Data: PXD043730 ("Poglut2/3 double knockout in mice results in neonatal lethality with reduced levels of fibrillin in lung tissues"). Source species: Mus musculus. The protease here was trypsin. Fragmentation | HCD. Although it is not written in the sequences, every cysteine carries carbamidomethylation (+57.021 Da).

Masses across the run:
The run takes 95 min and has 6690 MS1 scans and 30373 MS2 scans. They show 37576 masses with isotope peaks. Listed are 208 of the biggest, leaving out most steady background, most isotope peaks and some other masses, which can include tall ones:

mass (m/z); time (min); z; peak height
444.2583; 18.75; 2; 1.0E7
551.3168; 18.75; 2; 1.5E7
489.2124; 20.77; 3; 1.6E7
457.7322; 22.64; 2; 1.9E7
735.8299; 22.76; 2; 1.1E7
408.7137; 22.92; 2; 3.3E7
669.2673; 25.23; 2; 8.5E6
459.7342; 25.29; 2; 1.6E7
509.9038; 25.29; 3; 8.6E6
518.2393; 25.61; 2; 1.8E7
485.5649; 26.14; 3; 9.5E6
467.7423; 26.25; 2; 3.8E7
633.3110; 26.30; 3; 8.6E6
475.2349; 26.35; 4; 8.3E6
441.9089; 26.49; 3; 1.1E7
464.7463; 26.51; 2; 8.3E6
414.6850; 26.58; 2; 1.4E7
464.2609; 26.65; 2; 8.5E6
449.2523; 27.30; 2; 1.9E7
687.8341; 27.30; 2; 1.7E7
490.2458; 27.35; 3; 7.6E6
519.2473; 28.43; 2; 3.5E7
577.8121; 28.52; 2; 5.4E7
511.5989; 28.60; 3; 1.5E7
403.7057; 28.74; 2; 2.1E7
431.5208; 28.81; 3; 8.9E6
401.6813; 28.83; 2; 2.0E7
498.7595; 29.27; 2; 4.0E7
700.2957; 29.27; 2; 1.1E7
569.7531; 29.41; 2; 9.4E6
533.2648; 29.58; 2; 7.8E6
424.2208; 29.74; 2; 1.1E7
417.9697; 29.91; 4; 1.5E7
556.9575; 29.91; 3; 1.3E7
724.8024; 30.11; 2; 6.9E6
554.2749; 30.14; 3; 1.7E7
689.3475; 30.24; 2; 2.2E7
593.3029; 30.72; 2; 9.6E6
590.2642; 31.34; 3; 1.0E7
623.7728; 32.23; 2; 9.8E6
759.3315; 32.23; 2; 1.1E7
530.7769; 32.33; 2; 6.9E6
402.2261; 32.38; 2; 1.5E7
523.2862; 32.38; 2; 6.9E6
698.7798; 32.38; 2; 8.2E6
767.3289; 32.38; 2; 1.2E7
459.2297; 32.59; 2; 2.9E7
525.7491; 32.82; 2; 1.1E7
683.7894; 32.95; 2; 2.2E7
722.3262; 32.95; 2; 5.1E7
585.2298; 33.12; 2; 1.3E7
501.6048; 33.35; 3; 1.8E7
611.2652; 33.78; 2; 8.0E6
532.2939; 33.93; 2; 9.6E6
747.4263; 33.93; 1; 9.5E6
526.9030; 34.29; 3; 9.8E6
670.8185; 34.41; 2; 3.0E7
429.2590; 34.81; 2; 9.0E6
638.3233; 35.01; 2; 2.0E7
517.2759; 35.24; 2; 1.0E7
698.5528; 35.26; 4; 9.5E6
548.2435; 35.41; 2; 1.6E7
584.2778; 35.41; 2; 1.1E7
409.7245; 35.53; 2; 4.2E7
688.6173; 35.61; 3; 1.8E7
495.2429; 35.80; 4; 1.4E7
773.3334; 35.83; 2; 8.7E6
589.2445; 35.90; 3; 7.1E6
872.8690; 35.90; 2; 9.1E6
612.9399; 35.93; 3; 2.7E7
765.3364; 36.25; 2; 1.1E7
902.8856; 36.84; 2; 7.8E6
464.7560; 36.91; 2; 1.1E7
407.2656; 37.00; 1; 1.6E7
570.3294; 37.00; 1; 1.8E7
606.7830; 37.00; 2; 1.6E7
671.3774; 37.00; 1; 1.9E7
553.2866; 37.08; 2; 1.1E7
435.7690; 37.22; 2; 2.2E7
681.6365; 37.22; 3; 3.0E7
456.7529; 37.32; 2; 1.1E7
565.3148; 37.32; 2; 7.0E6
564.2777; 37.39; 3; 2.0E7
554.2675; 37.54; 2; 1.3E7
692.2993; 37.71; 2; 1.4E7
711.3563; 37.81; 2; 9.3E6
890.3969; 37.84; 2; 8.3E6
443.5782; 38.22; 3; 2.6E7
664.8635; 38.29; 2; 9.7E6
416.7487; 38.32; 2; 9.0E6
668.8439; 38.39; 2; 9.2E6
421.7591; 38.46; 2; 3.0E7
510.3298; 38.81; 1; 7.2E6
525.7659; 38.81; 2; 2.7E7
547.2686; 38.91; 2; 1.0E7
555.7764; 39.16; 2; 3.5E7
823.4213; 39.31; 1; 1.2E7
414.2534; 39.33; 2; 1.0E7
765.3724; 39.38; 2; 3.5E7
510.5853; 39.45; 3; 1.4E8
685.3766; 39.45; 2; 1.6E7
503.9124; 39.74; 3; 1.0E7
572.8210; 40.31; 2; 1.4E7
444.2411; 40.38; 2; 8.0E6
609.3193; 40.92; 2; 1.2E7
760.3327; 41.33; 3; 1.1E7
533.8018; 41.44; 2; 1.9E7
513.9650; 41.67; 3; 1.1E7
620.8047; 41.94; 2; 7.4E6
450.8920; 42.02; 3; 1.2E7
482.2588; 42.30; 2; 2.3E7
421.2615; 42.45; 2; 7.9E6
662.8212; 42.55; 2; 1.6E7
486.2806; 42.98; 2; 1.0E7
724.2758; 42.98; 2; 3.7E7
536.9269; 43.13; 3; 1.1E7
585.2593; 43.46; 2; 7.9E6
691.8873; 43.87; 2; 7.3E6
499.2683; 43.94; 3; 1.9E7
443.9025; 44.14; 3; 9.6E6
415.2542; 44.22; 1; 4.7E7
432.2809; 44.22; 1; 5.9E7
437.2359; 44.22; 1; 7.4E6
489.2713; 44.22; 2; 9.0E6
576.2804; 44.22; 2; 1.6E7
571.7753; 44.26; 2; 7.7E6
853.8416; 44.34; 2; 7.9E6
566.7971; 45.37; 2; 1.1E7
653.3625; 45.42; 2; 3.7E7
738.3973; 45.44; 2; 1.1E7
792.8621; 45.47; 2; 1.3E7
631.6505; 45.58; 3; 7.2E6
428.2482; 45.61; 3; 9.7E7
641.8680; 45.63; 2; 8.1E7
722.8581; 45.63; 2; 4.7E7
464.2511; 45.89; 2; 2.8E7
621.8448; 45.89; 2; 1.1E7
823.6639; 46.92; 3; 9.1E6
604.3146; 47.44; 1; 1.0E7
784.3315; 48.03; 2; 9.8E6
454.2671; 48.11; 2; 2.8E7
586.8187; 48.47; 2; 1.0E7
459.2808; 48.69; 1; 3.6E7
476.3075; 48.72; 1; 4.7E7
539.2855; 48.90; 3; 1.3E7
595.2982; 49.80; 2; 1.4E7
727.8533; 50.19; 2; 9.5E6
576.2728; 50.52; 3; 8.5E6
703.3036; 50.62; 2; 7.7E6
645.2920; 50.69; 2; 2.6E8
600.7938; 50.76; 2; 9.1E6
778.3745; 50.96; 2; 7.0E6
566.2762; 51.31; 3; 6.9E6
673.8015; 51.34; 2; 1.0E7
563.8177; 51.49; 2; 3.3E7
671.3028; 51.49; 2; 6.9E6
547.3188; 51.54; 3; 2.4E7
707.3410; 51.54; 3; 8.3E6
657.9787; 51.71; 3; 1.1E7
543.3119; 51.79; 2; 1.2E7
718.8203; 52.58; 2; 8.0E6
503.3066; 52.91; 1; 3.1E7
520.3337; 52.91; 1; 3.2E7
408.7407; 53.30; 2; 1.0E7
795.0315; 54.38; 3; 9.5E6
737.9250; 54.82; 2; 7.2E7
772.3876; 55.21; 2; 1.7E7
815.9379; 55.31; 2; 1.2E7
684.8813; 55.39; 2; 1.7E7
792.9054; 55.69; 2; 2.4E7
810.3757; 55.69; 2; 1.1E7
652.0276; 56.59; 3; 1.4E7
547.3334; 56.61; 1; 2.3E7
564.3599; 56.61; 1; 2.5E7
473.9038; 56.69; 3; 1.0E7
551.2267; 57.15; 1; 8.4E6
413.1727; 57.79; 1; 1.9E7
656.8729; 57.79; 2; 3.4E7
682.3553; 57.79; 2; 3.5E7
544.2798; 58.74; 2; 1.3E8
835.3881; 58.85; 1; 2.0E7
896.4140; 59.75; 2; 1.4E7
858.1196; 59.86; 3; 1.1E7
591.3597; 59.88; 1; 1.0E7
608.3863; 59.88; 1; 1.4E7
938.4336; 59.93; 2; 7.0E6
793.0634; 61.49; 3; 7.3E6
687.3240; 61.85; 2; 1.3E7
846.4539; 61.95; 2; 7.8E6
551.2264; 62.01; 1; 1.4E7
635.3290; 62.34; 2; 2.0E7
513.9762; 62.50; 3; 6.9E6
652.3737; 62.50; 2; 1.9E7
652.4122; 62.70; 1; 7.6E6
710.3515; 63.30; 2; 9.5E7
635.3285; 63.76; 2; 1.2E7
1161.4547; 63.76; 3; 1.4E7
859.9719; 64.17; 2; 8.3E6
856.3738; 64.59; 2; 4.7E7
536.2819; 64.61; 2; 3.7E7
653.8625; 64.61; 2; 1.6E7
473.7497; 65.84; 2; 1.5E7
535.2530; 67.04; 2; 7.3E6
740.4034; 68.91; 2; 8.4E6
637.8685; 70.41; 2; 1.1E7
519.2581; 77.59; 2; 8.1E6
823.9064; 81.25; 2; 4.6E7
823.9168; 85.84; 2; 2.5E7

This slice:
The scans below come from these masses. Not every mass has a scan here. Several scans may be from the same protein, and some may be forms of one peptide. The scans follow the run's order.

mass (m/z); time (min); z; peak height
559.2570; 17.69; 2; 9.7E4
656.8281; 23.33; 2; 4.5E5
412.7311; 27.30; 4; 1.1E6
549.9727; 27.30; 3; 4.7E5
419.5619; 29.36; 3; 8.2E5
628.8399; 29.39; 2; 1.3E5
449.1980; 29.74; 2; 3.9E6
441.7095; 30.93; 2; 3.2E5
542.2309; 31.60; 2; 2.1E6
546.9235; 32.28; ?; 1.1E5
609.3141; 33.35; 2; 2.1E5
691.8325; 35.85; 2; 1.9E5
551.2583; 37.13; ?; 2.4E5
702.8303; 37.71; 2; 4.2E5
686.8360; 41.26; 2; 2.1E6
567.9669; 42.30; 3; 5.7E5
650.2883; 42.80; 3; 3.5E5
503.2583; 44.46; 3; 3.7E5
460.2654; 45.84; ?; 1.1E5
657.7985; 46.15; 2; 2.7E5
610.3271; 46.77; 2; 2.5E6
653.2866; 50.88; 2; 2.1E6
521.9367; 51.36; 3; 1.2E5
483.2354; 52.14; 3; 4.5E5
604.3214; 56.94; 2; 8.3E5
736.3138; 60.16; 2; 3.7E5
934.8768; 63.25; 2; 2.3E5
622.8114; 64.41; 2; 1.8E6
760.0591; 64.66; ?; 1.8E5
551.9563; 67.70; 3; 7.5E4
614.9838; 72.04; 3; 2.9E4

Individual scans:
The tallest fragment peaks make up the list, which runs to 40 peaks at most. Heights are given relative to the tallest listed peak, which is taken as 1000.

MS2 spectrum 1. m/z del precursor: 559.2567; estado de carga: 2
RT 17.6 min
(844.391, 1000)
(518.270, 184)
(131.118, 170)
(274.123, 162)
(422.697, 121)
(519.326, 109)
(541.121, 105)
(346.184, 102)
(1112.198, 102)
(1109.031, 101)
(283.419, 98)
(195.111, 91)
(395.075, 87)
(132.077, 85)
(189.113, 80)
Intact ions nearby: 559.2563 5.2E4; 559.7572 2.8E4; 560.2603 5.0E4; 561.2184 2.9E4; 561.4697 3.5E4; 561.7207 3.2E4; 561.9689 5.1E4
What each peak is: {"518.270": "y5", "844.391": "y8", "422.697": "y8++", "274.123": "b2"}
Candidates, best first:
* ICPNDTGGQR (0.60)
From: Semaphorin-3C (Sema3c, Q62181), if the peptide is right

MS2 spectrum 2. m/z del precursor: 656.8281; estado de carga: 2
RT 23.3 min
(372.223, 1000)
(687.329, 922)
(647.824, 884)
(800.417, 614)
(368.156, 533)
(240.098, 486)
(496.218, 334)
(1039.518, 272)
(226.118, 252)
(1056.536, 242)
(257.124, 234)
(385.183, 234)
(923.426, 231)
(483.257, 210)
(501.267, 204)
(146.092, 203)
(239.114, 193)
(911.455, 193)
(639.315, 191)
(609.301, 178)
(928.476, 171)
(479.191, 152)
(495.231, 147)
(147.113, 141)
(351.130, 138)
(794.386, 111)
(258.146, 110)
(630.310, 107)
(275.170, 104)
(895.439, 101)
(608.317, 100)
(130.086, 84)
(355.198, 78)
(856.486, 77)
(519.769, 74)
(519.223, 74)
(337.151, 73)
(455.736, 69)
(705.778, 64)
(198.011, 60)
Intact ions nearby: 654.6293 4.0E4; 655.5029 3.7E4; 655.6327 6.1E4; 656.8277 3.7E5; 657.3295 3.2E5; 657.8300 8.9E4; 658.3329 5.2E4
What each peak is: {"147.113": "y1", "275.170": "y2", "372.223": "y3", "501.267": "y4", "630.310": "y5", "687.329": "y6", "800.417": "y7", "928.476": "y8", "1056.536": "y9", "257.124": "b2", "385.183": "b3", "130.086": "y1-NH3", "258.146": "y2-NH3", "355.198": "y3-NH3", "483.257": "y4-H2O", "911.455": "y8-NH3", "455.736": "y8-H2O++", "1039.518": "y9-NH3", "519.769": "y9-H2O++", "239.114": "b2-H2O", "240.098": "b2-NH3", "368.156": "b3-NH3", "495.231": "b4-H2O", "496.218": "b4-NH3", "608.317": "b5-H2O", "609.301": "b5-NH3", "794.386": "b7-H2O", "923.426": "b8-H2O", "647.824": "prec-H2O++", "226.118": "internal PQ"}
Candidates, best first:
* QQQQLGEEPQK (0.99)
From: Semaphorin-3C (Sema3c, Q62181)

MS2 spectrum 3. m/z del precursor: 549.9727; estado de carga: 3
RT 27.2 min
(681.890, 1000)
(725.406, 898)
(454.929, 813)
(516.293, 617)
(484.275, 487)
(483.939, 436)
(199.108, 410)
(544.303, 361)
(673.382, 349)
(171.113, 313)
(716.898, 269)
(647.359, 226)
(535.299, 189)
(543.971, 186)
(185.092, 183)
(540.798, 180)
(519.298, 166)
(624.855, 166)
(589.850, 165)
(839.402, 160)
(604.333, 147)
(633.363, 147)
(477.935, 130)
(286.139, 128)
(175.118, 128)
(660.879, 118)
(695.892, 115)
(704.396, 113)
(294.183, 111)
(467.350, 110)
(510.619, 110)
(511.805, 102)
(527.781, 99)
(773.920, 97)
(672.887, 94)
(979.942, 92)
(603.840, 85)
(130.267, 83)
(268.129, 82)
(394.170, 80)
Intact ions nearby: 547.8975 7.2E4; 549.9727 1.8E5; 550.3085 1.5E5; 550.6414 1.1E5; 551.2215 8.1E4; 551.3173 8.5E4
What each peak is: {"175.118": "y1", "511.805": "y10++", "589.850": "y12++", "633.363": "y13++", "681.890": "y14++", "454.929": "y14+++", "725.406": "y15++", "483.939": "y15+++", "773.920": "y16++", "516.293": "y16+++", "199.108": "b2", "286.139": "b3", "624.855": "y13-NH3++", "672.887": "y14-H2O++", "673.382": "y14-NH3++", "716.898": "y15-NH3++", "268.129": "b3-H2O", "171.113": "a2", "543.971": "prec-H2O+++", "544.303": "prec-NH3+++", "185.092": "internal PS", "484.275": "y15+++ iso1"}
Candidates, best first:
* TPSPSGVAAGRPRPAAR (0.90)
From: Protein-lysine 6-oxidase (Lox, P28301)

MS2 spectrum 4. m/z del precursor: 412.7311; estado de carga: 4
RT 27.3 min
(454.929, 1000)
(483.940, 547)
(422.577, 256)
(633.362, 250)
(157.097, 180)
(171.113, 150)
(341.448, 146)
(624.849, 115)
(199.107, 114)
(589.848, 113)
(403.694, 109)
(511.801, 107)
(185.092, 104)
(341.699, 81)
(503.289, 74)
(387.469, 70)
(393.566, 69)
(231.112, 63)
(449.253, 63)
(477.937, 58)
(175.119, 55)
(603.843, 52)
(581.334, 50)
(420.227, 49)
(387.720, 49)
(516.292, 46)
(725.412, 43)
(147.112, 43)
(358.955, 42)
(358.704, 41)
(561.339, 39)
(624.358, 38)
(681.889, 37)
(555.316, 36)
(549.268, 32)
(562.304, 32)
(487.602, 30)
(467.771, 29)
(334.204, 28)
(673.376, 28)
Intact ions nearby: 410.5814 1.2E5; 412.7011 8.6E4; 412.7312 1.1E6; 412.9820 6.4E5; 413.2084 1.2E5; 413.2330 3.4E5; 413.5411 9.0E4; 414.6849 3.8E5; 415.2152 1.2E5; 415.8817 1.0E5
Same neutral mass as scan 3, in a different charge state and at about the same time. Shared peaks include scan 3's y10++, y12++, y13++, y14++, y14+++, y15++, y15+++ and y16+++.
What each peak is: {"175.119": "y1", "334.204": "y6++", "511.801": "y10++", "561.339": "y11++", "589.848": "y12++", "393.566": "y12+++", "633.362": "y13++", "422.577": "y13+++", "681.889": "y14++", "454.929": "y14+++", "341.448": "y14++++", "725.412": "y15++", "483.940": "y15+++", "516.292": "y16+++", "387.469": "y16++++", "199.107": "b2", "467.771": "y9-NH3++", "503.289": "y10-NH3++", "581.334": "y12-NH3++", "624.358": "y13-H2O++", "624.849": "y13-NH3++", "673.376": "y14-NH3++", "171.113": "a2", "157.097": "internal GV", "185.092": "internal PS", "341.699": "y14++++ iso1", "387.720": "y16++++ iso1"}
Candidates, best first:
* TPSPSGVAAGRPRPAAR (0.99)
From: Protein-lysine 6-oxidase (Lox, P28301)

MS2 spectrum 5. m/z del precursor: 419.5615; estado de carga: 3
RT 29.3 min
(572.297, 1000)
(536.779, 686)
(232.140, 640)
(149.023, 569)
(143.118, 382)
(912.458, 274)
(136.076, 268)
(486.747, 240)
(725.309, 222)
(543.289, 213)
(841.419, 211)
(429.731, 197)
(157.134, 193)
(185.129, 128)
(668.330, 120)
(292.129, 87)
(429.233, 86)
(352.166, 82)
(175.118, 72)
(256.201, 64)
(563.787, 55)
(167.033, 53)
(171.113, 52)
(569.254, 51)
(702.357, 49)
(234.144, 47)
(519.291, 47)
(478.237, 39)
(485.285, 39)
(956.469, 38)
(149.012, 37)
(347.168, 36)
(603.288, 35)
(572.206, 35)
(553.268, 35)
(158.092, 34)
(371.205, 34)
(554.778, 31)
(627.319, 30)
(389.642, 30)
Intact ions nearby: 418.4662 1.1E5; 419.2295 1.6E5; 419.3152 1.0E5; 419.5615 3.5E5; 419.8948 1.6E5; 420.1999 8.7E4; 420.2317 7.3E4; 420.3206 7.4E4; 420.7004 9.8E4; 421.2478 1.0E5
What each peak is: {"175.118": "y1", "232.140": "y2", "347.168": "y3", "603.288": "y6", "702.357": "y7", "429.731": "y8++", "536.779": "y10++", "572.297": "y11++", "185.129": "b2", "158.092": "y1-NH3", "478.237": "y9-H2O++", "563.787": "y11-NH3++", "157.134": "a2", "256.201": "a3", "143.118": "internal AV-CO", "171.113": "internal AV", "371.205": "internal VDR"}
Candidates, best first:
* IAVDRVNAADGR (0.99)
From: Semaphorin-3C (Sema3c, Q62181)

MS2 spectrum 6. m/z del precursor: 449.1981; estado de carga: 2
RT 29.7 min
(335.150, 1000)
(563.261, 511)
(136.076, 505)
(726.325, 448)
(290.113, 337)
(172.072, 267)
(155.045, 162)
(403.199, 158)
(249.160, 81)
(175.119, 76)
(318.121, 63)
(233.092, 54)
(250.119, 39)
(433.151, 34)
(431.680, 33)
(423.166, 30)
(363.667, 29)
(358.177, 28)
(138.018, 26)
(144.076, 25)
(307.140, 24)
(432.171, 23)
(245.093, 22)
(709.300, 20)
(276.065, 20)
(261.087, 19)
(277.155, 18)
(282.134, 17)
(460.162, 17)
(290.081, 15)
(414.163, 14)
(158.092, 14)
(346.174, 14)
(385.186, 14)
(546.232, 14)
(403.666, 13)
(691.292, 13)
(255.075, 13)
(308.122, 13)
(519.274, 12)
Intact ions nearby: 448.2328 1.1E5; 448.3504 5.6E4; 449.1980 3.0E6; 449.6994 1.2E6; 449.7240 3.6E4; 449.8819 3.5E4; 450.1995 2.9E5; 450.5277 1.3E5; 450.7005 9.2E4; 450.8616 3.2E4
What each peak is: {"175.119": "y1", "335.150": "y2", "563.261": "y4", "282.134": "y4++", "726.325": "y5", "363.667": "y5++", "172.072": "b2", "158.092": "y1-NH3", "318.121": "y2-NH3", "432.171": "y3-H2O", "433.151": "y3-NH3", "546.232": "y4-NH3", "709.300": "y5-NH3", "155.045": "b2-NH3", "144.076": "a2", "307.140": "a3", "249.160": "internal YL-CO", "276.065": "internal DC", "277.155": "internal YL", "136.076": "imm. Y"}
Candidates, best first:
* GNYLDCR (0.95)
From: Serine protease 23 (Prss23, Q9D6X6)

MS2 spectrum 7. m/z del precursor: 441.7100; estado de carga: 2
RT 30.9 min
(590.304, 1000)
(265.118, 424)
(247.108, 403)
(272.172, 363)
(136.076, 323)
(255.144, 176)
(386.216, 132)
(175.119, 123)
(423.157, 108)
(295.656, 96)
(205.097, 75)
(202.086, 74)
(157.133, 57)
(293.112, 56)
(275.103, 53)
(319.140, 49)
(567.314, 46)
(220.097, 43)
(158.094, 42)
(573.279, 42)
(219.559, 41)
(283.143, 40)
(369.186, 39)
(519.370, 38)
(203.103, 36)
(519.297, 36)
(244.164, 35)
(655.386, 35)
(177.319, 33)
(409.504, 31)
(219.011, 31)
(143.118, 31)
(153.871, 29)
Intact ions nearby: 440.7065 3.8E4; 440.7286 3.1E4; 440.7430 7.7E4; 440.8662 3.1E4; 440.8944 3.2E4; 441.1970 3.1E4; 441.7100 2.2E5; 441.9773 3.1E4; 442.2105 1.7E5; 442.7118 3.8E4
What each peak is: {"175.119": "y1", "272.172": "y2", "386.216": "y3", "590.304": "y5", "295.656": "y5++", "293.112": "b2", "158.094": "y1-NH3", "255.144": "y2-NH3", "369.186": "y3-NH3", "573.279": "y5-NH3", "275.103": "b2-H2O", "265.118": "a2", "205.097": "internal FG", "319.140": "internal FGN", "136.076": "imm. Y"}
Candidates, best first:
* EYFGNPR (0.95)
From: Integrin beta-5 (Itgb5, O70309)

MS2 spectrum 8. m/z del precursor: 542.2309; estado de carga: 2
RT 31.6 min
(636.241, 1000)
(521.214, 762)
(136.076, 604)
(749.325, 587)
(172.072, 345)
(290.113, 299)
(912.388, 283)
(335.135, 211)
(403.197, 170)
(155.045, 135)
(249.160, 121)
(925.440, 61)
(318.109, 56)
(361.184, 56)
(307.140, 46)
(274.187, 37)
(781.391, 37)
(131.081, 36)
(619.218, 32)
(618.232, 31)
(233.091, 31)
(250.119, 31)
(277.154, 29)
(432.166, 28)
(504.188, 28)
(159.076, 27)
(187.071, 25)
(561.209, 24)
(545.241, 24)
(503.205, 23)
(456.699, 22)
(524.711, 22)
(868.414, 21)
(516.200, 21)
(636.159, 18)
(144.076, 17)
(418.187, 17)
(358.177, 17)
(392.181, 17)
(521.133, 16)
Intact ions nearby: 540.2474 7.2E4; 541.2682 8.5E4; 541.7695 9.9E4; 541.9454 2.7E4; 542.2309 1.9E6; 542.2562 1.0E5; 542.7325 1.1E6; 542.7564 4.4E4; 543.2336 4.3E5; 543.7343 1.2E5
Against scan 6, the neutral mass is about 186.07 Da heavier. Shared peaks include that scan's b2. Moved by the same mass, divided by the ion's charge: scan 6's y1 to 361.184 (y3 here), y2 to 521.214 (y4 here), y4 to 749.325 (y6 here), y5 to 912.388 (y7 here), y5++ to 456.699 (y7++ here).
What each peak is: {"361.184": "y3", "521.214": "y4", "636.241": "y5", "749.325": "y6", "912.388": "y7", "456.699": "y7++", "172.072": "b2", "335.135": "b3", "187.071": "y2-H2O", "503.205": "y4-H2O", "504.188": "y4-NH3", "618.232": "y5-H2O", "619.218": "y5-NH3", "155.045": "b2-NH3", "318.109": "b3-NH3", "545.241": "b5-H2O", "144.076": "a2", "307.140": "a3", "249.160": "internal YL-CO", "277.154": "internal YL", "392.181": "internal YLD", "432.166": "internal DCR", "561.209": "internal DCRE", "136.076": "imm. Y"}
Candidates, best first:
* GNYLDCREG (0.99)
From: Serine protease 23 (Prss23, Q9D6X6)

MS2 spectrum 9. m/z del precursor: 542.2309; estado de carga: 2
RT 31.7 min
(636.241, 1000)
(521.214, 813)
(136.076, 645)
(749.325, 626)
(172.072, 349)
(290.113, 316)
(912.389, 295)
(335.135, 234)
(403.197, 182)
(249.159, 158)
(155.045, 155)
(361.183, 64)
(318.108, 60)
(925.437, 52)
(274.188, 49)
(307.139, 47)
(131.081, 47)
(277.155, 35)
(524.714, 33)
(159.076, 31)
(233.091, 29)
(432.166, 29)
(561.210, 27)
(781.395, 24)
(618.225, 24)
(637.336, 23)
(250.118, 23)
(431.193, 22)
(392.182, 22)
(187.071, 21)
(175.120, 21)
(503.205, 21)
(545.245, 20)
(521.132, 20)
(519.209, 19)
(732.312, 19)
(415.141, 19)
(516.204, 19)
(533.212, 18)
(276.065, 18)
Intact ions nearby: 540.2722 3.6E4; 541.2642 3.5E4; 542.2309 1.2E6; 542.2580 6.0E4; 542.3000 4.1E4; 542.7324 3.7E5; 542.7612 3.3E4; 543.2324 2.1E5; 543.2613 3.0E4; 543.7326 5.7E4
The same precursor as scan 8 and at about the same time. Shared peaks include scan 8's b2, b3, y3, y4, y5, y6 and y7.
What each peak is: {"361.183": "y3", "521.214": "y4", "636.241": "y5", "749.325": "y6", "912.389": "y7", "172.072": "b2", "335.135": "b3", "187.071": "y2-H2O", "503.205": "y4-H2O", "618.225": "y5-H2O", "155.045": "b2-NH3", "318.108": "b3-NH3", "431.193": "b4-NH3", "307.139": "a3", "249.159": "internal YL-CO", "276.065": "internal DC", "277.155": "internal YL", "392.182": "internal YLD", "432.166": "internal DCR", "561.210": "internal DCRE", "136.076": "imm. Y"}
Candidates, best first:
* GNYLDCREG (0.99)
From: Serine protease 23 (Prss23, Q9D6X6)

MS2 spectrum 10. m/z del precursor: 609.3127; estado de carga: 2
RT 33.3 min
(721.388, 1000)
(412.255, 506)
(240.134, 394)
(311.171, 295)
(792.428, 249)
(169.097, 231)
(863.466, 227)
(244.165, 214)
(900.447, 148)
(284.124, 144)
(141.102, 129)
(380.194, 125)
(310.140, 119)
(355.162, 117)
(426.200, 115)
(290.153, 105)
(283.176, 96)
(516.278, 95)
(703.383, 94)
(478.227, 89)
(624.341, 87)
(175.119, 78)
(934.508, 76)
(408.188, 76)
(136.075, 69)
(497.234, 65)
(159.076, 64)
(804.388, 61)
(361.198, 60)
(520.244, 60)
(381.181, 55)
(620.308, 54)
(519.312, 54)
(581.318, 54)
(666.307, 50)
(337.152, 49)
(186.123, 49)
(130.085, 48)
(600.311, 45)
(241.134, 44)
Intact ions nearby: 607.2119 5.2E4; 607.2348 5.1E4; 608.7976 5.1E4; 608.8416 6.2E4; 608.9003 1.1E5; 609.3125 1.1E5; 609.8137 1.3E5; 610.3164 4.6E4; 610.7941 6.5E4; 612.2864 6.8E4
What each peak is: {"244.165": "y2", "412.255": "y4", "624.341": "y6", "721.388": "y7", "361.198": "y7++", "792.428": "y8", "863.466": "y9", "934.508": "y10", "516.278": "y11++", "284.124": "b3", "355.162": "b4", "426.200": "b5", "497.234": "b6", "130.085": "y1-NH3", "703.383": "y7-H2O", "337.152": "b4-H2O", "408.188": "b5-H2O", "159.076": "a2", "600.311": "prec-H2O++", "141.102": "internal AP-CO", "169.097": "internal AP", "240.134": "internal APA", "310.140": "internal PPD", "311.171": "internal APAA", "478.227": "internal PPDPA"}
Candidates, best first:
* DAPAAAPPDPAPK (0.99)
From: Y-box-binding protein 3 (Ybx3, Q9JKB3)

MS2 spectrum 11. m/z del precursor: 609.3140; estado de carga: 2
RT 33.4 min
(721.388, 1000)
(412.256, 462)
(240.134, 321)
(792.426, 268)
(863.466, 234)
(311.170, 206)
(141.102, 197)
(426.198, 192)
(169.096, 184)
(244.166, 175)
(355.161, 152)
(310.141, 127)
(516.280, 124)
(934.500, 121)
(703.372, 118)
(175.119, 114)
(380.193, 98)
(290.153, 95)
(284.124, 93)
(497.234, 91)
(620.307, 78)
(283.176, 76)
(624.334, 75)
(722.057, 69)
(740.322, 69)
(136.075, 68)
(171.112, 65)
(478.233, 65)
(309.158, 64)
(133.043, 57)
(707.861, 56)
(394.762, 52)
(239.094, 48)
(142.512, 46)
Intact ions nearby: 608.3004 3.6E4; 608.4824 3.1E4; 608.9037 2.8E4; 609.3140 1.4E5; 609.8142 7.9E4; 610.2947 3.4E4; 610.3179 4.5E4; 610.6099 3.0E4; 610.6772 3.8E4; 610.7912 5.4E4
The same precursor as scan 10 and at about the same time. Recurring here: scan 10's y2, y4, y6, y7, y8, y9, y10 and y11++.
What each peak is: {"244.166": "y2", "412.256": "y4", "624.334": "y6", "721.388": "y7", "792.426": "y8", "863.466": "y9", "934.500": "y10", "516.280": "y11++", "284.124": "b3", "355.161": "b4", "426.198": "b5", "497.234": "b6", "703.372": "y7-H2O", "141.102": "internal AP-CO", "169.096": "internal AP", "240.134": "internal APA", "310.141": "internal PPD", "311.170": "internal APAA", "478.233": "internal PPDPA"}
Candidates, best first:
* DAPAAAPPDPAPK (0.99)
From: Y-box-binding protein 3 (Ybx3, Q9JKB3)

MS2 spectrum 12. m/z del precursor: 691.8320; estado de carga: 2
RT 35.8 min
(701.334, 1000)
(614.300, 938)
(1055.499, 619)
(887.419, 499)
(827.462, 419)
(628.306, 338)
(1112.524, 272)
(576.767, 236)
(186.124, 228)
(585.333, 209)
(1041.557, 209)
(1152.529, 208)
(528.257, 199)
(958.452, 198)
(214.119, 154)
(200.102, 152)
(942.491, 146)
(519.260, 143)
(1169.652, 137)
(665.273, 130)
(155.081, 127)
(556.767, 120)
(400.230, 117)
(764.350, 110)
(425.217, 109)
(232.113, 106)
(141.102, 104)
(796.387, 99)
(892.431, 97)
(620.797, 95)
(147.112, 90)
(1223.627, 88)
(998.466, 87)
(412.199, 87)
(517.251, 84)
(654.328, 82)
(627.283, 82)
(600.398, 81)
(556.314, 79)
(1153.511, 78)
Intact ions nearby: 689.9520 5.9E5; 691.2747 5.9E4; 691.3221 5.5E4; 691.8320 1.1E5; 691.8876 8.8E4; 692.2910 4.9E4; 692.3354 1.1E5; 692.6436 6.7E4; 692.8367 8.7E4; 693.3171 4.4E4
What each peak is: {"517.251": "y7", "614.300": "y8", "701.334": "y9", "887.419": "y10", "958.452": "y11", "1055.499": "y12", "528.257": "y12++", "1112.524": "y13", "556.767": "y13++", "620.797": "y15++", "200.102": "b3", "425.217": "b6", "155.081": "internal GP", "412.199": "internal GPAW"}
Candidates, best first:
* AAGAGPAWSPGGGGGGR (0.99)
From: Growth/differentiation factor 7 (Gdf7, P43029)

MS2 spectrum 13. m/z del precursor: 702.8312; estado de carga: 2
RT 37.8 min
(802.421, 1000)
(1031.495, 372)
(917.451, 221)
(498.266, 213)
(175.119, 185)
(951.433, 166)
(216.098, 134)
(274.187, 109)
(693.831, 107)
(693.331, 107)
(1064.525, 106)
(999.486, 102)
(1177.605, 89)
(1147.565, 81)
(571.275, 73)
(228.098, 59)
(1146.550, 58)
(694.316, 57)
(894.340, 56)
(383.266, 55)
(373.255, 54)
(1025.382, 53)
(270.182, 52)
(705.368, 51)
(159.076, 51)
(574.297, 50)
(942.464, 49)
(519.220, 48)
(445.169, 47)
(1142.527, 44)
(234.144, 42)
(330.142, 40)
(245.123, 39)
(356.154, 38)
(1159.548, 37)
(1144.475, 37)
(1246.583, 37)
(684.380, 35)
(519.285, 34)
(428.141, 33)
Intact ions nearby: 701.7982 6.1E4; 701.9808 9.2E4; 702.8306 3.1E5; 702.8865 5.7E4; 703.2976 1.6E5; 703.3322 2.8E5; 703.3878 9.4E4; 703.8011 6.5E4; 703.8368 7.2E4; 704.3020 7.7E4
What each peak is: {"175.119": "y1", "274.187": "y2", "373.255": "y3", "705.368": "y5", "802.421": "y6", "917.451": "y7", "1031.495": "y8", "1159.548": "y9", "1246.583": "y10", "159.076": "b2", "574.297": "y4-NH3", "1142.527": "y9-NH3", "571.275": "y9-H2O++", "228.098": "b3-H2O", "356.154": "b4-H2O", "693.831": "prec-H2O++", "694.316": "prec-NH3++", "216.098": "internal SQ", "330.142": "internal SQN", "445.169": "internal SQND"}
Candidates, best first:
* GTSQNDPNW[Dioxidation]VVR (0.90)
From: Thrombospondin-1 (Thbs1, P35441)

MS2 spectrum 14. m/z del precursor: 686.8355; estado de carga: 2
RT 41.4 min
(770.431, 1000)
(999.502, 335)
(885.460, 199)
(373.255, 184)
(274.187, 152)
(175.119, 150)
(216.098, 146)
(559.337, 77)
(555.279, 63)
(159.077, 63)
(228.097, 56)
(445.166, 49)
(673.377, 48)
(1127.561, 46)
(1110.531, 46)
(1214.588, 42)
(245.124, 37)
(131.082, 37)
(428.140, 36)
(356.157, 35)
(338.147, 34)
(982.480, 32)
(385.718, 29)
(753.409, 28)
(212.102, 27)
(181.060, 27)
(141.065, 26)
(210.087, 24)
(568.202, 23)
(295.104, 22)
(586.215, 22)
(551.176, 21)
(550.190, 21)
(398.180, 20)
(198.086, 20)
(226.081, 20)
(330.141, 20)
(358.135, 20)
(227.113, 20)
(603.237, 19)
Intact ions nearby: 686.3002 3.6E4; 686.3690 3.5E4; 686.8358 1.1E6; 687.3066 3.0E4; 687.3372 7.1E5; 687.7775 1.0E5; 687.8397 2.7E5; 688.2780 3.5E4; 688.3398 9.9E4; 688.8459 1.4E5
Against scan 13, the neutral mass is about 31.99 Da lighter. Shared peaks include that scan's b2, y1, y2 and y3. Moved by the same mass: scan 13's y5 to 673.377, y6 to 770.431, y7 to 885.460, y8 to 999.502, y9 to 1127.561.
What each peak is: {"175.119": "y1", "274.187": "y2", "373.255": "y3", "559.337": "y4", "673.377": "y5", "770.431": "y6", "385.718": "y6++", "885.460": "y7", "999.502": "y8", "1127.561": "y9", "1214.588": "y10", "159.077": "b2", "603.237": "b6", "753.409": "y6-NH3", "982.480": "y8-NH3", "1110.531": "y9-NH3", "555.279": "y9-H2O++", "141.065": "b2-H2O", "228.097": "b3-H2O", "356.157": "b4-H2O", "586.215": "b6-NH3", "131.082": "a2", "198.086": "internal SQ-H2O", "212.102": "internal PN", "216.098": "internal SQ", "330.141": "internal SQN", "358.135": "internal QND", "398.180": "internal PNW", "445.166": "internal SQND"}
Candidates, best first:
* GTSQNDPNWVVR (0.99)
From: Thrombospondin-1 (Thbs1, P35441)

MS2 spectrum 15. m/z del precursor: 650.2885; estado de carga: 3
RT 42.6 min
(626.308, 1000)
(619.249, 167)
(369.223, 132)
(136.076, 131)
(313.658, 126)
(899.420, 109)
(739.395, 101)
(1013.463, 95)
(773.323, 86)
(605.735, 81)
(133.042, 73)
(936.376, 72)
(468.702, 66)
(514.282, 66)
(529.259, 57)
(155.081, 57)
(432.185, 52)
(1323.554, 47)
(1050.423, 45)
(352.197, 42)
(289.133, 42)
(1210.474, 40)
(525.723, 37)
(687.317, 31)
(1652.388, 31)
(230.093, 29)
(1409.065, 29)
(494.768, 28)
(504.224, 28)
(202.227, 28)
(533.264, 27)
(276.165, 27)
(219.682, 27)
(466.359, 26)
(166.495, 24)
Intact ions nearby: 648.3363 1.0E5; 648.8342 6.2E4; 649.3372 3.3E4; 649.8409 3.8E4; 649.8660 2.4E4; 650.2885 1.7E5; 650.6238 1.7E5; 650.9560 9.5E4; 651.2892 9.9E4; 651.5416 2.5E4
What each peak is: {"369.223": "y3", "529.259": "y4", "626.308": "y5", "313.658": "y5++", "739.395": "y6", "899.420": "y7", "1013.463": "y8", "289.133": "b2", "504.224": "b4", "619.249": "b5", "773.323": "b7", "936.376": "b8", "468.702": "b8++", "1050.423": "b9", "525.723": "b9++", "1210.474": "b10", "605.735": "b10++", "1323.554": "b11", "352.197": "y3-NH3", "133.042": "a1", "155.081": "internal PG", "432.185": "internal PGYN", "136.076": "imm. Y"}
Candidates, best first:
* CKNTDPGYNCLPCPPR (0.99)
From: Thrombospondin-1 (Thbs1, P35441)

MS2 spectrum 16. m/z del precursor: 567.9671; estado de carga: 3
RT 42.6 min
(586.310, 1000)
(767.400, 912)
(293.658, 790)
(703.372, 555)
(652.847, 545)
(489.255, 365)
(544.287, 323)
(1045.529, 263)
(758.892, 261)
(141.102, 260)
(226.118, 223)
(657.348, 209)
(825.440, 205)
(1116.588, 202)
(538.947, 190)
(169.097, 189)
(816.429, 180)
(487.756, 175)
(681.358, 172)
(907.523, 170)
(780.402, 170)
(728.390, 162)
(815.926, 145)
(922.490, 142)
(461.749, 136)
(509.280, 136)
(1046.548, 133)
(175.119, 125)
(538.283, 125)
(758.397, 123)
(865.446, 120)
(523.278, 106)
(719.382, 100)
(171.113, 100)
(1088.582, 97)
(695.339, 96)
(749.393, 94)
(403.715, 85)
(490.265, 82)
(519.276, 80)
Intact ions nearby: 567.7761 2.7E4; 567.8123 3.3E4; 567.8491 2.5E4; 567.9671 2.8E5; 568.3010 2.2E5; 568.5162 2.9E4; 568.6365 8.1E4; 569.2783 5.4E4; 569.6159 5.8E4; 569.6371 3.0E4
What each peak is: {"175.119": "y1", "489.255": "y4", "586.310": "y5", "293.658": "y5++", "657.348": "y6", "728.390": "y7", "825.440": "y8", "922.490": "y9", "461.749": "y9++", "652.847": "y12++", "703.372": "y13++", "767.400": "y14++", "815.926": "y15++", "544.287": "y15+++", "169.097": "b2", "780.402": "b7", "487.756": "b9++", "523.278": "b10++", "1116.588": "b11", "758.397": "y14-H2O++", "758.892": "y14-NH3++", "141.102": "a2", "1088.582": "a11", "226.118": "internal PQ", "816.429": "y15++ iso1"}
Candidates, best first:
* APQTPREPPAAPGAWR (0.99)
From: Protein-lysine 6-oxidase (Lox, P28301)

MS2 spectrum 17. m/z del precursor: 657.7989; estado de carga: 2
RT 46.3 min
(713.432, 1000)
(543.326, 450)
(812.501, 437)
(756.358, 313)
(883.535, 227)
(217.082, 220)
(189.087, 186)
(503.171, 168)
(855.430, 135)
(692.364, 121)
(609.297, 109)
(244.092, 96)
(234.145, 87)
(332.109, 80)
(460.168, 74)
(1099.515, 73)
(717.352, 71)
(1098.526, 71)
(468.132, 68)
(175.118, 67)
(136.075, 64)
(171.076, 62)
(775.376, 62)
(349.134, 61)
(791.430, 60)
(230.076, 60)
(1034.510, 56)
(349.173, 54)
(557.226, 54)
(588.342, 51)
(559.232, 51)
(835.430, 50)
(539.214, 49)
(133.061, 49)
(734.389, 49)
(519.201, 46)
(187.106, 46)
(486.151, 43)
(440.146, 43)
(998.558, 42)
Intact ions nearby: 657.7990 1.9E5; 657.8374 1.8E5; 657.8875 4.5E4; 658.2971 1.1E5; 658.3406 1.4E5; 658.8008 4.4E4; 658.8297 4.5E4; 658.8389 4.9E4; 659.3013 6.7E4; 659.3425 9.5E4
What each peak is: {"234.145": "y2", "349.173": "y3", "609.297": "y5", "756.358": "y6", "855.430": "y7", "1098.526": "y9", "217.082": "b2", "332.109": "b3", "460.168": "b4", "559.232": "b5", "692.364": "y6-CH4SO", "791.430": "y7-CH4SO", "1034.510": "y9-CH4SO", "189.087": "a2"}
Candidates, best first:
* SEDQVFM[Oxidation]IDSK (0.99)
From: Semaphorin-3C (Sema3c, Q62181)

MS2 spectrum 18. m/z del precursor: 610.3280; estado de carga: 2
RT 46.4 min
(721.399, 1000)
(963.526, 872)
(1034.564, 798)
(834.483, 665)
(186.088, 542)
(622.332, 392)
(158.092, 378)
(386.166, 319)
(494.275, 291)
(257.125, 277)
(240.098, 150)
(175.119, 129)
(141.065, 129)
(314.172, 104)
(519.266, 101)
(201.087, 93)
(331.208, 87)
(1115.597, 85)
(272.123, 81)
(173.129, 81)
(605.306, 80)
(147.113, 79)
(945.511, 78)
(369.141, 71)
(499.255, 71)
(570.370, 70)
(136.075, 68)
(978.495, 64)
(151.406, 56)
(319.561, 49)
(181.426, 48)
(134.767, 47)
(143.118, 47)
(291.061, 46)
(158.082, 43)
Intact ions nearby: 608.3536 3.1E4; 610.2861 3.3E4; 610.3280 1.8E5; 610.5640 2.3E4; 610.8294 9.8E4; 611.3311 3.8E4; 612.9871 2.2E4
What each peak is: {"175.119": "y1", "331.208": "y3", "494.275": "y4", "622.332": "y5", "721.399": "y6", "834.483": "y7", "963.526": "y8", "1034.564": "y9", "186.088": "b2", "257.125": "b3", "386.166": "b4", "499.255": "b5", "605.306": "y5-NH3", "945.511": "y8-H2O", "240.098": "b3-NH3", "369.141": "b4-NH3", "158.092": "a2", "201.087": "internal AE", "272.123": "internal AAE", "314.172": "internal AEI", "136.075": "imm. Y"}
Candidates, best first:
* NAAEIVQYGVR (0.99)
From: Semaphorin-3C (Sema3c, Q62181)

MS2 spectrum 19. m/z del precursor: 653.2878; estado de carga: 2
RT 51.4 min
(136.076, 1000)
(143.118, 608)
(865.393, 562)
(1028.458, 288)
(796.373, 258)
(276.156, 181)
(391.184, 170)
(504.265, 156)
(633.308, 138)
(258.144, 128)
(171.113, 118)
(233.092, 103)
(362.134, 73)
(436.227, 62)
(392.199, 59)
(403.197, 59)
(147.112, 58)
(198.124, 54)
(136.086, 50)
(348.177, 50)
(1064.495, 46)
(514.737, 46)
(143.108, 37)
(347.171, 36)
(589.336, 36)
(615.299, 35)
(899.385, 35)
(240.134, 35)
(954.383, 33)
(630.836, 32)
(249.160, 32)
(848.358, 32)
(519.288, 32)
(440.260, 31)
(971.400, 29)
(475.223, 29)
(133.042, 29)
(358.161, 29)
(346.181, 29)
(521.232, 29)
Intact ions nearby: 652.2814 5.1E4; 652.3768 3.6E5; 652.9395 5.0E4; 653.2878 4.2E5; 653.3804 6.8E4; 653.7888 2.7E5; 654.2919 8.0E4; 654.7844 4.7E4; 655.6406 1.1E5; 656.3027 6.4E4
What each peak is: none
Candidates, best first: unknown

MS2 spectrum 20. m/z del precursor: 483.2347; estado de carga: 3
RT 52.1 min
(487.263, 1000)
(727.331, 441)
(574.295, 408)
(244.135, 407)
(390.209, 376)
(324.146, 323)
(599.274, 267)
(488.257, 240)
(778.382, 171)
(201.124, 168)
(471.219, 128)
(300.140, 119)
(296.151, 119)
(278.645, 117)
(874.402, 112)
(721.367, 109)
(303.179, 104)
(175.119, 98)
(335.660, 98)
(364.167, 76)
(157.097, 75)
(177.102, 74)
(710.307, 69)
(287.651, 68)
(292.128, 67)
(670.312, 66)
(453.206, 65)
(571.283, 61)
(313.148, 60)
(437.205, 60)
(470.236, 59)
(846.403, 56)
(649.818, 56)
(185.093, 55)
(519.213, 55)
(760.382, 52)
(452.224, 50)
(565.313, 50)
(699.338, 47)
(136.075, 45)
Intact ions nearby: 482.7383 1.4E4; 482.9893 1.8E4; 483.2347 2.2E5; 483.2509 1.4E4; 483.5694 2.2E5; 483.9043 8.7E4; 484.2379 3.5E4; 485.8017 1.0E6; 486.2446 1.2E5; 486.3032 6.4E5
What each peak is: {"175.119": "y1", "303.179": "y3", "390.209": "y4", "487.263": "y5", "244.135": "y5++", "574.295": "y6", "287.651": "y6++", "721.367": "y7", "778.382": "y8", "324.146": "b2", "471.219": "b3", "599.274": "b4", "300.140": "b4++", "670.312": "b5", "335.660": "b5++", "727.331": "b6", "364.167": "b6++", "874.402": "b7", "470.236": "y5-NH3", "278.645": "y6-H2O++", "760.382": "y8-H2O", "453.206": "b3-H2O", "710.307": "b6-NH3", "296.151": "a2", "699.338": "a6", "846.403": "a7", "157.097": "internal SP-CO", "185.093": "internal SP", "292.128": "internal GFS", "313.148": "internal PSGA"}
Candidates, best first:
* HWFQAGFSPSGAR (0.99)
From: Protein-lysine 6-oxidase (Lox, P28301)

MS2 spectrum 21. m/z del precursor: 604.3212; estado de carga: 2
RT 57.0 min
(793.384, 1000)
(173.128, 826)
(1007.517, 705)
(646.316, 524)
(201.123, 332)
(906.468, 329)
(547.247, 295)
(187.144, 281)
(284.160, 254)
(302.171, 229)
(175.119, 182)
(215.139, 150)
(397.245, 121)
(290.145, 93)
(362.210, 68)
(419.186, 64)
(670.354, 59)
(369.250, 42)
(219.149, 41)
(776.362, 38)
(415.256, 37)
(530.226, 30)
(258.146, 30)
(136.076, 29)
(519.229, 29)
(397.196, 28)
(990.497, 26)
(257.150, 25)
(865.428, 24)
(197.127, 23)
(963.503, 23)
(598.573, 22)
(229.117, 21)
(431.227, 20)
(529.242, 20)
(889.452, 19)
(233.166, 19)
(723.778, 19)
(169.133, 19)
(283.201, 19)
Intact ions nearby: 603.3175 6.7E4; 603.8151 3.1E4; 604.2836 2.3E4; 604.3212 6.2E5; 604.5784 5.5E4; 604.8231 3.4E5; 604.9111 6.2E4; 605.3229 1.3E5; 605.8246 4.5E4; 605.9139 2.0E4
What each peak is: {"175.119": "y1", "290.145": "y2", "419.186": "y3", "547.247": "y4", "646.316": "y5", "793.384": "y6", "397.196": "y6++", "906.468": "y7", "1007.517": "y8", "201.123": "b2", "302.171": "b3", "415.256": "b4", "529.242": "y4-H2O", "530.226": "y4-NH3", "776.362": "y6-NH3", "990.497": "y8-NH3", "284.160": "b3-H2O", "397.245": "b4-H2O", "173.128": "a2", "187.144": "internal IT-CO", "197.127": "internal IT-H2O", "215.139": "internal IT", "362.210": "internal TLF"}
Candidates, best first:
* SITLFVQEDR (0.99)
From: Thrombospondin-1 (Thbs1, P35441)

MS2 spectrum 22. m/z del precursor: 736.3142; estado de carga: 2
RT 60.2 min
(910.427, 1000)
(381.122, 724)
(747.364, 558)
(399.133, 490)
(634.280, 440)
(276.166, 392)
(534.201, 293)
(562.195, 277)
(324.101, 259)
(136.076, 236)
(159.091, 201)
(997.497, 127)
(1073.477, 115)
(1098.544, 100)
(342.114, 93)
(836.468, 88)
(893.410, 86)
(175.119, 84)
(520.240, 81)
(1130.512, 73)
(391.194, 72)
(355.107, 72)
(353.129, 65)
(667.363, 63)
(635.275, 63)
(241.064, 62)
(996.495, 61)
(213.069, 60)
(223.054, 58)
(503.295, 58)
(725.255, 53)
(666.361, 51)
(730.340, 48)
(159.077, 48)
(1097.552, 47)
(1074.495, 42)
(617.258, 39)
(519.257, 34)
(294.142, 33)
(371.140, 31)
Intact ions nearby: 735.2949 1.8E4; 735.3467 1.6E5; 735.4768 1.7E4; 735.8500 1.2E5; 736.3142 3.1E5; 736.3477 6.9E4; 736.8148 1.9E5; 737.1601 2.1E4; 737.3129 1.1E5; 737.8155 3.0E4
What each peak is: none
Candidates, best first: unknown

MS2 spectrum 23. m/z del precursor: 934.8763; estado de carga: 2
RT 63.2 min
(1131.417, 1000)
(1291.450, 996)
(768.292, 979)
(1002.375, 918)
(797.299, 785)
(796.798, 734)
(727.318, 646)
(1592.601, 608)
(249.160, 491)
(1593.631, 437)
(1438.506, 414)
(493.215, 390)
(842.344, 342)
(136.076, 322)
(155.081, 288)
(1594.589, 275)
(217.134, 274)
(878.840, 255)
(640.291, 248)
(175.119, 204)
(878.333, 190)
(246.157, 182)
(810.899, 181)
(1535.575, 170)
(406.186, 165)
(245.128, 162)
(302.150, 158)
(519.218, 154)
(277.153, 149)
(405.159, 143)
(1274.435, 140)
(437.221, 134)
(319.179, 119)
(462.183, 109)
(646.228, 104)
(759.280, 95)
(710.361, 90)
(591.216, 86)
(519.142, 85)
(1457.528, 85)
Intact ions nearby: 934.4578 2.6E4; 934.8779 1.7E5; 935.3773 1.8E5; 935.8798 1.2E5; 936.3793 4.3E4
What each peak is: {"175.119": "y1", "246.157": "y2", "406.186": "y3", "493.215": "y4", "640.291": "y5", "727.318": "y6", "842.344": "y7", "1002.375": "y8", "1131.417": "y9", "1291.450": "y10", "646.228": "y10++", "1438.506": "y11", "1535.575": "y12", "768.292": "y12++", "1592.601": "y13", "796.798": "y13++", "878.333": "y14++", "277.153": "b2", "1274.435": "y10-NH3", "759.280": "y12-H2O++", "249.160": "a2", "155.081": "internal GP", "217.134": "internal PF-CO", "245.128": "internal PF", "302.150": "internal GPF", "405.159": "internal PFC", "462.183": "internal GPFC", "136.076": "imm. Y", "797.299": "y13++ iso1", "878.840": "y14++ iso1"}
Candidates, best first:
* IYGPFCECDSFSCAR (0.99)
From: Integrin beta-5 (Itgb5, O70309)

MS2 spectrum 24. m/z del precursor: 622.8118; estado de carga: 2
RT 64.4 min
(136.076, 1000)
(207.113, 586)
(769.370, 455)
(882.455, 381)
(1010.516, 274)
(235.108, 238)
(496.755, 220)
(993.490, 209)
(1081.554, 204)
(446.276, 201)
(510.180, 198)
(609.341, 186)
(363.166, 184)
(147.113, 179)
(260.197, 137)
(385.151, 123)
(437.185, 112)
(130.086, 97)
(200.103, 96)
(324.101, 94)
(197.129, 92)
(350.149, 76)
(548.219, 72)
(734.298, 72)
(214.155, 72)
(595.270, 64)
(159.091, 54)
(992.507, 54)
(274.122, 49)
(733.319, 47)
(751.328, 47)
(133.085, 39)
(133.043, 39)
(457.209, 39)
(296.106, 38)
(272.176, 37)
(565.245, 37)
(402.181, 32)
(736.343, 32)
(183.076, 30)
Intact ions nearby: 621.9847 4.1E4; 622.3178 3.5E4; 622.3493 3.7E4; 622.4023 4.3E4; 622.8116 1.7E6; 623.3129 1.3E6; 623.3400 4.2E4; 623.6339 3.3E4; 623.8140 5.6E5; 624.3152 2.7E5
What each peak is: {"147.113": "y1", "260.197": "y2", "446.276": "y3", "609.341": "y4", "769.370": "y5", "882.455": "y6", "1010.516": "y7", "1081.554": "y8", "235.108": "b2", "363.166": "b3", "130.086": "y1-NH3", "993.490": "y7-NH3", "207.113": "a2", "200.103": "internal AQ", "274.122": "internal IC", "296.106": "internal CY-CO", "324.101": "internal CY", "350.149": "internal YW", "402.181": "internal QIC", "437.185": "internal ICY", "510.180": "internal CYW", "565.245": "internal QICY", "133.043": "imm. C(cam)", "136.076": "imm. Y", "159.091": "imm. W"}
Candidates, best first:
* YAQICYWIK (0.99)
From: Serine protease 23 (Prss23, Q9D6X6)

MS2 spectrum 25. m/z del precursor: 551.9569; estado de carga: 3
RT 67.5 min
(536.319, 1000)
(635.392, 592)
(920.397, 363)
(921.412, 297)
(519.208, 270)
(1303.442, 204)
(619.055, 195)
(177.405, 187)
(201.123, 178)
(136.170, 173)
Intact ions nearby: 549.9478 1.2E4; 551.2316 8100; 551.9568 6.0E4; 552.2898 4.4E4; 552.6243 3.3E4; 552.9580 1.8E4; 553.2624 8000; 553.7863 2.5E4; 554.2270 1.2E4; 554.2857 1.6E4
What each peak is: {"536.319": "y4", "635.392": "y5", "920.397": "b8", "201.123": "internal VT"}
Candidates, best first:
* TTKDFPDDVVTFIR (0.60)
From: Semaphorin-3C (Sema3c, Q62181), if the peptide is right

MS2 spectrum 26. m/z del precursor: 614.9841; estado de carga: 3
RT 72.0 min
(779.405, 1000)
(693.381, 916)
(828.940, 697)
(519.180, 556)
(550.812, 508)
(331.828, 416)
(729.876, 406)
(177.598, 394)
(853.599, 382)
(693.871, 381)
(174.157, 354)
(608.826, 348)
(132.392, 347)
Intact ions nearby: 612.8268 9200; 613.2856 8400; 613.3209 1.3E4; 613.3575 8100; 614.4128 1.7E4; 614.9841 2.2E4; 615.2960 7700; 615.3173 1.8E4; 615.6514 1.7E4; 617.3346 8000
What each peak is: {"550.812": "y9++", "693.381": "y12++", "779.405": "y14++", "828.940": "y15++"}
Candidates, best first:
* ADVGDAVDTALEQLNRR (0.90)
From: Hexosyltransferase (mKIAA1402, Q80TE1)

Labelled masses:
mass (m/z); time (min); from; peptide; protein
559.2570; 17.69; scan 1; ICPNDTGGQR (uncertain); Sema3c, if the peptide is right
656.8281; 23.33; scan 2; QQQQLGEEPQK; Sema3c
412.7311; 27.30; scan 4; TPSPSGVAAGRPRPAAR; Lox
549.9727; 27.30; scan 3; TPSPSGVAAGRPRPAAR; Lox
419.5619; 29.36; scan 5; IAVDRVNAADGR; Sema3c
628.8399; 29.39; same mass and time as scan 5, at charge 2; IAVDRVNAADGR; Sema3c
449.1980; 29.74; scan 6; GNYLDCR; Prss23
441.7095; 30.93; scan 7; EYFGNPR; Itgb5
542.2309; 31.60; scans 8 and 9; GNYLDCREG; Prss23
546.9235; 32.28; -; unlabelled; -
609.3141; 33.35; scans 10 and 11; DAPAAAPPDPAPK; Ybx3
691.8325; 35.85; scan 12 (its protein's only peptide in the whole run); AAGAGPAWSPGGGGGGR; Gdf7 (rests on one peptide)
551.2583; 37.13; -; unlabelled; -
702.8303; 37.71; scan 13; GTSQNDPNW[Dioxidation]VVR; Thbs1
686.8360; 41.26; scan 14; GTSQNDPNWVVR; Thbs1
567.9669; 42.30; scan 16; APQTPREPPAAPGAWR; Lox
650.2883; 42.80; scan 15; CKNTDPGYNCLPCPPR; Thbs1
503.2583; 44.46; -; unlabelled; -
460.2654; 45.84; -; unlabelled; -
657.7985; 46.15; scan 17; SEDQVFM[Oxidation]IDSK; Sema3c
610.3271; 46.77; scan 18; NAAEIVQYGVR; Sema3c
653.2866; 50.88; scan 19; unlabelled; -
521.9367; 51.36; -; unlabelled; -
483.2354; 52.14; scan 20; HWFQAGFSPSGAR; Lox
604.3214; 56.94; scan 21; SITLFVQEDR; Thbs1
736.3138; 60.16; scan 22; unlabelled; -
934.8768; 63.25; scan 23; IYGPFCECDSFSCAR; Itgb5
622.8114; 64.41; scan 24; YAQICYWIK; Prss23
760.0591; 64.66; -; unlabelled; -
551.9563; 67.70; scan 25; TTKDFPDDVVTFIR (uncertain); Sema3c, if the peptide is right
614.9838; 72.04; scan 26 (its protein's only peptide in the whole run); ADVGDAVDTALEQLNRR; Hexosyltransferase (Q80TE1) (rests on one peptide)

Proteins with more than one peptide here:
- Scans 2, 5, 17 and 18: 4 peptides of Semaphorin-3C (Sema3c, Q62181). These scans cover residues 148-158, 432-443, 574-584 and 714-724 of its 751 residues. Scans 1 and 25 may belong here too.
- Scans 3, 4, 16 and 20: 3 peptides of Protein-lysine 6-oxidase (Lox, P28301). These scans cover residues 22-37 and 100-129 of its 411 residues.
- Scans 6, 8, 9 and 24: 3 peptides of Serine protease 23 (Prss23, Q9D6X6). These scans cover residues 365-382 of its 382 residues.
- Scans 7 and 23: 2 peptides of Integrin beta-5 (Itgb5, O70309). These scans cover residues 52-58 and 543-557 of its 798 residues.
- Scans 13, 14, 15 and 21: 3 peptides of Thrombospondin-1 (Thbs1, P35441). These scans cover residues 155-164, 608-623 and 969-980 of its 1170 residues.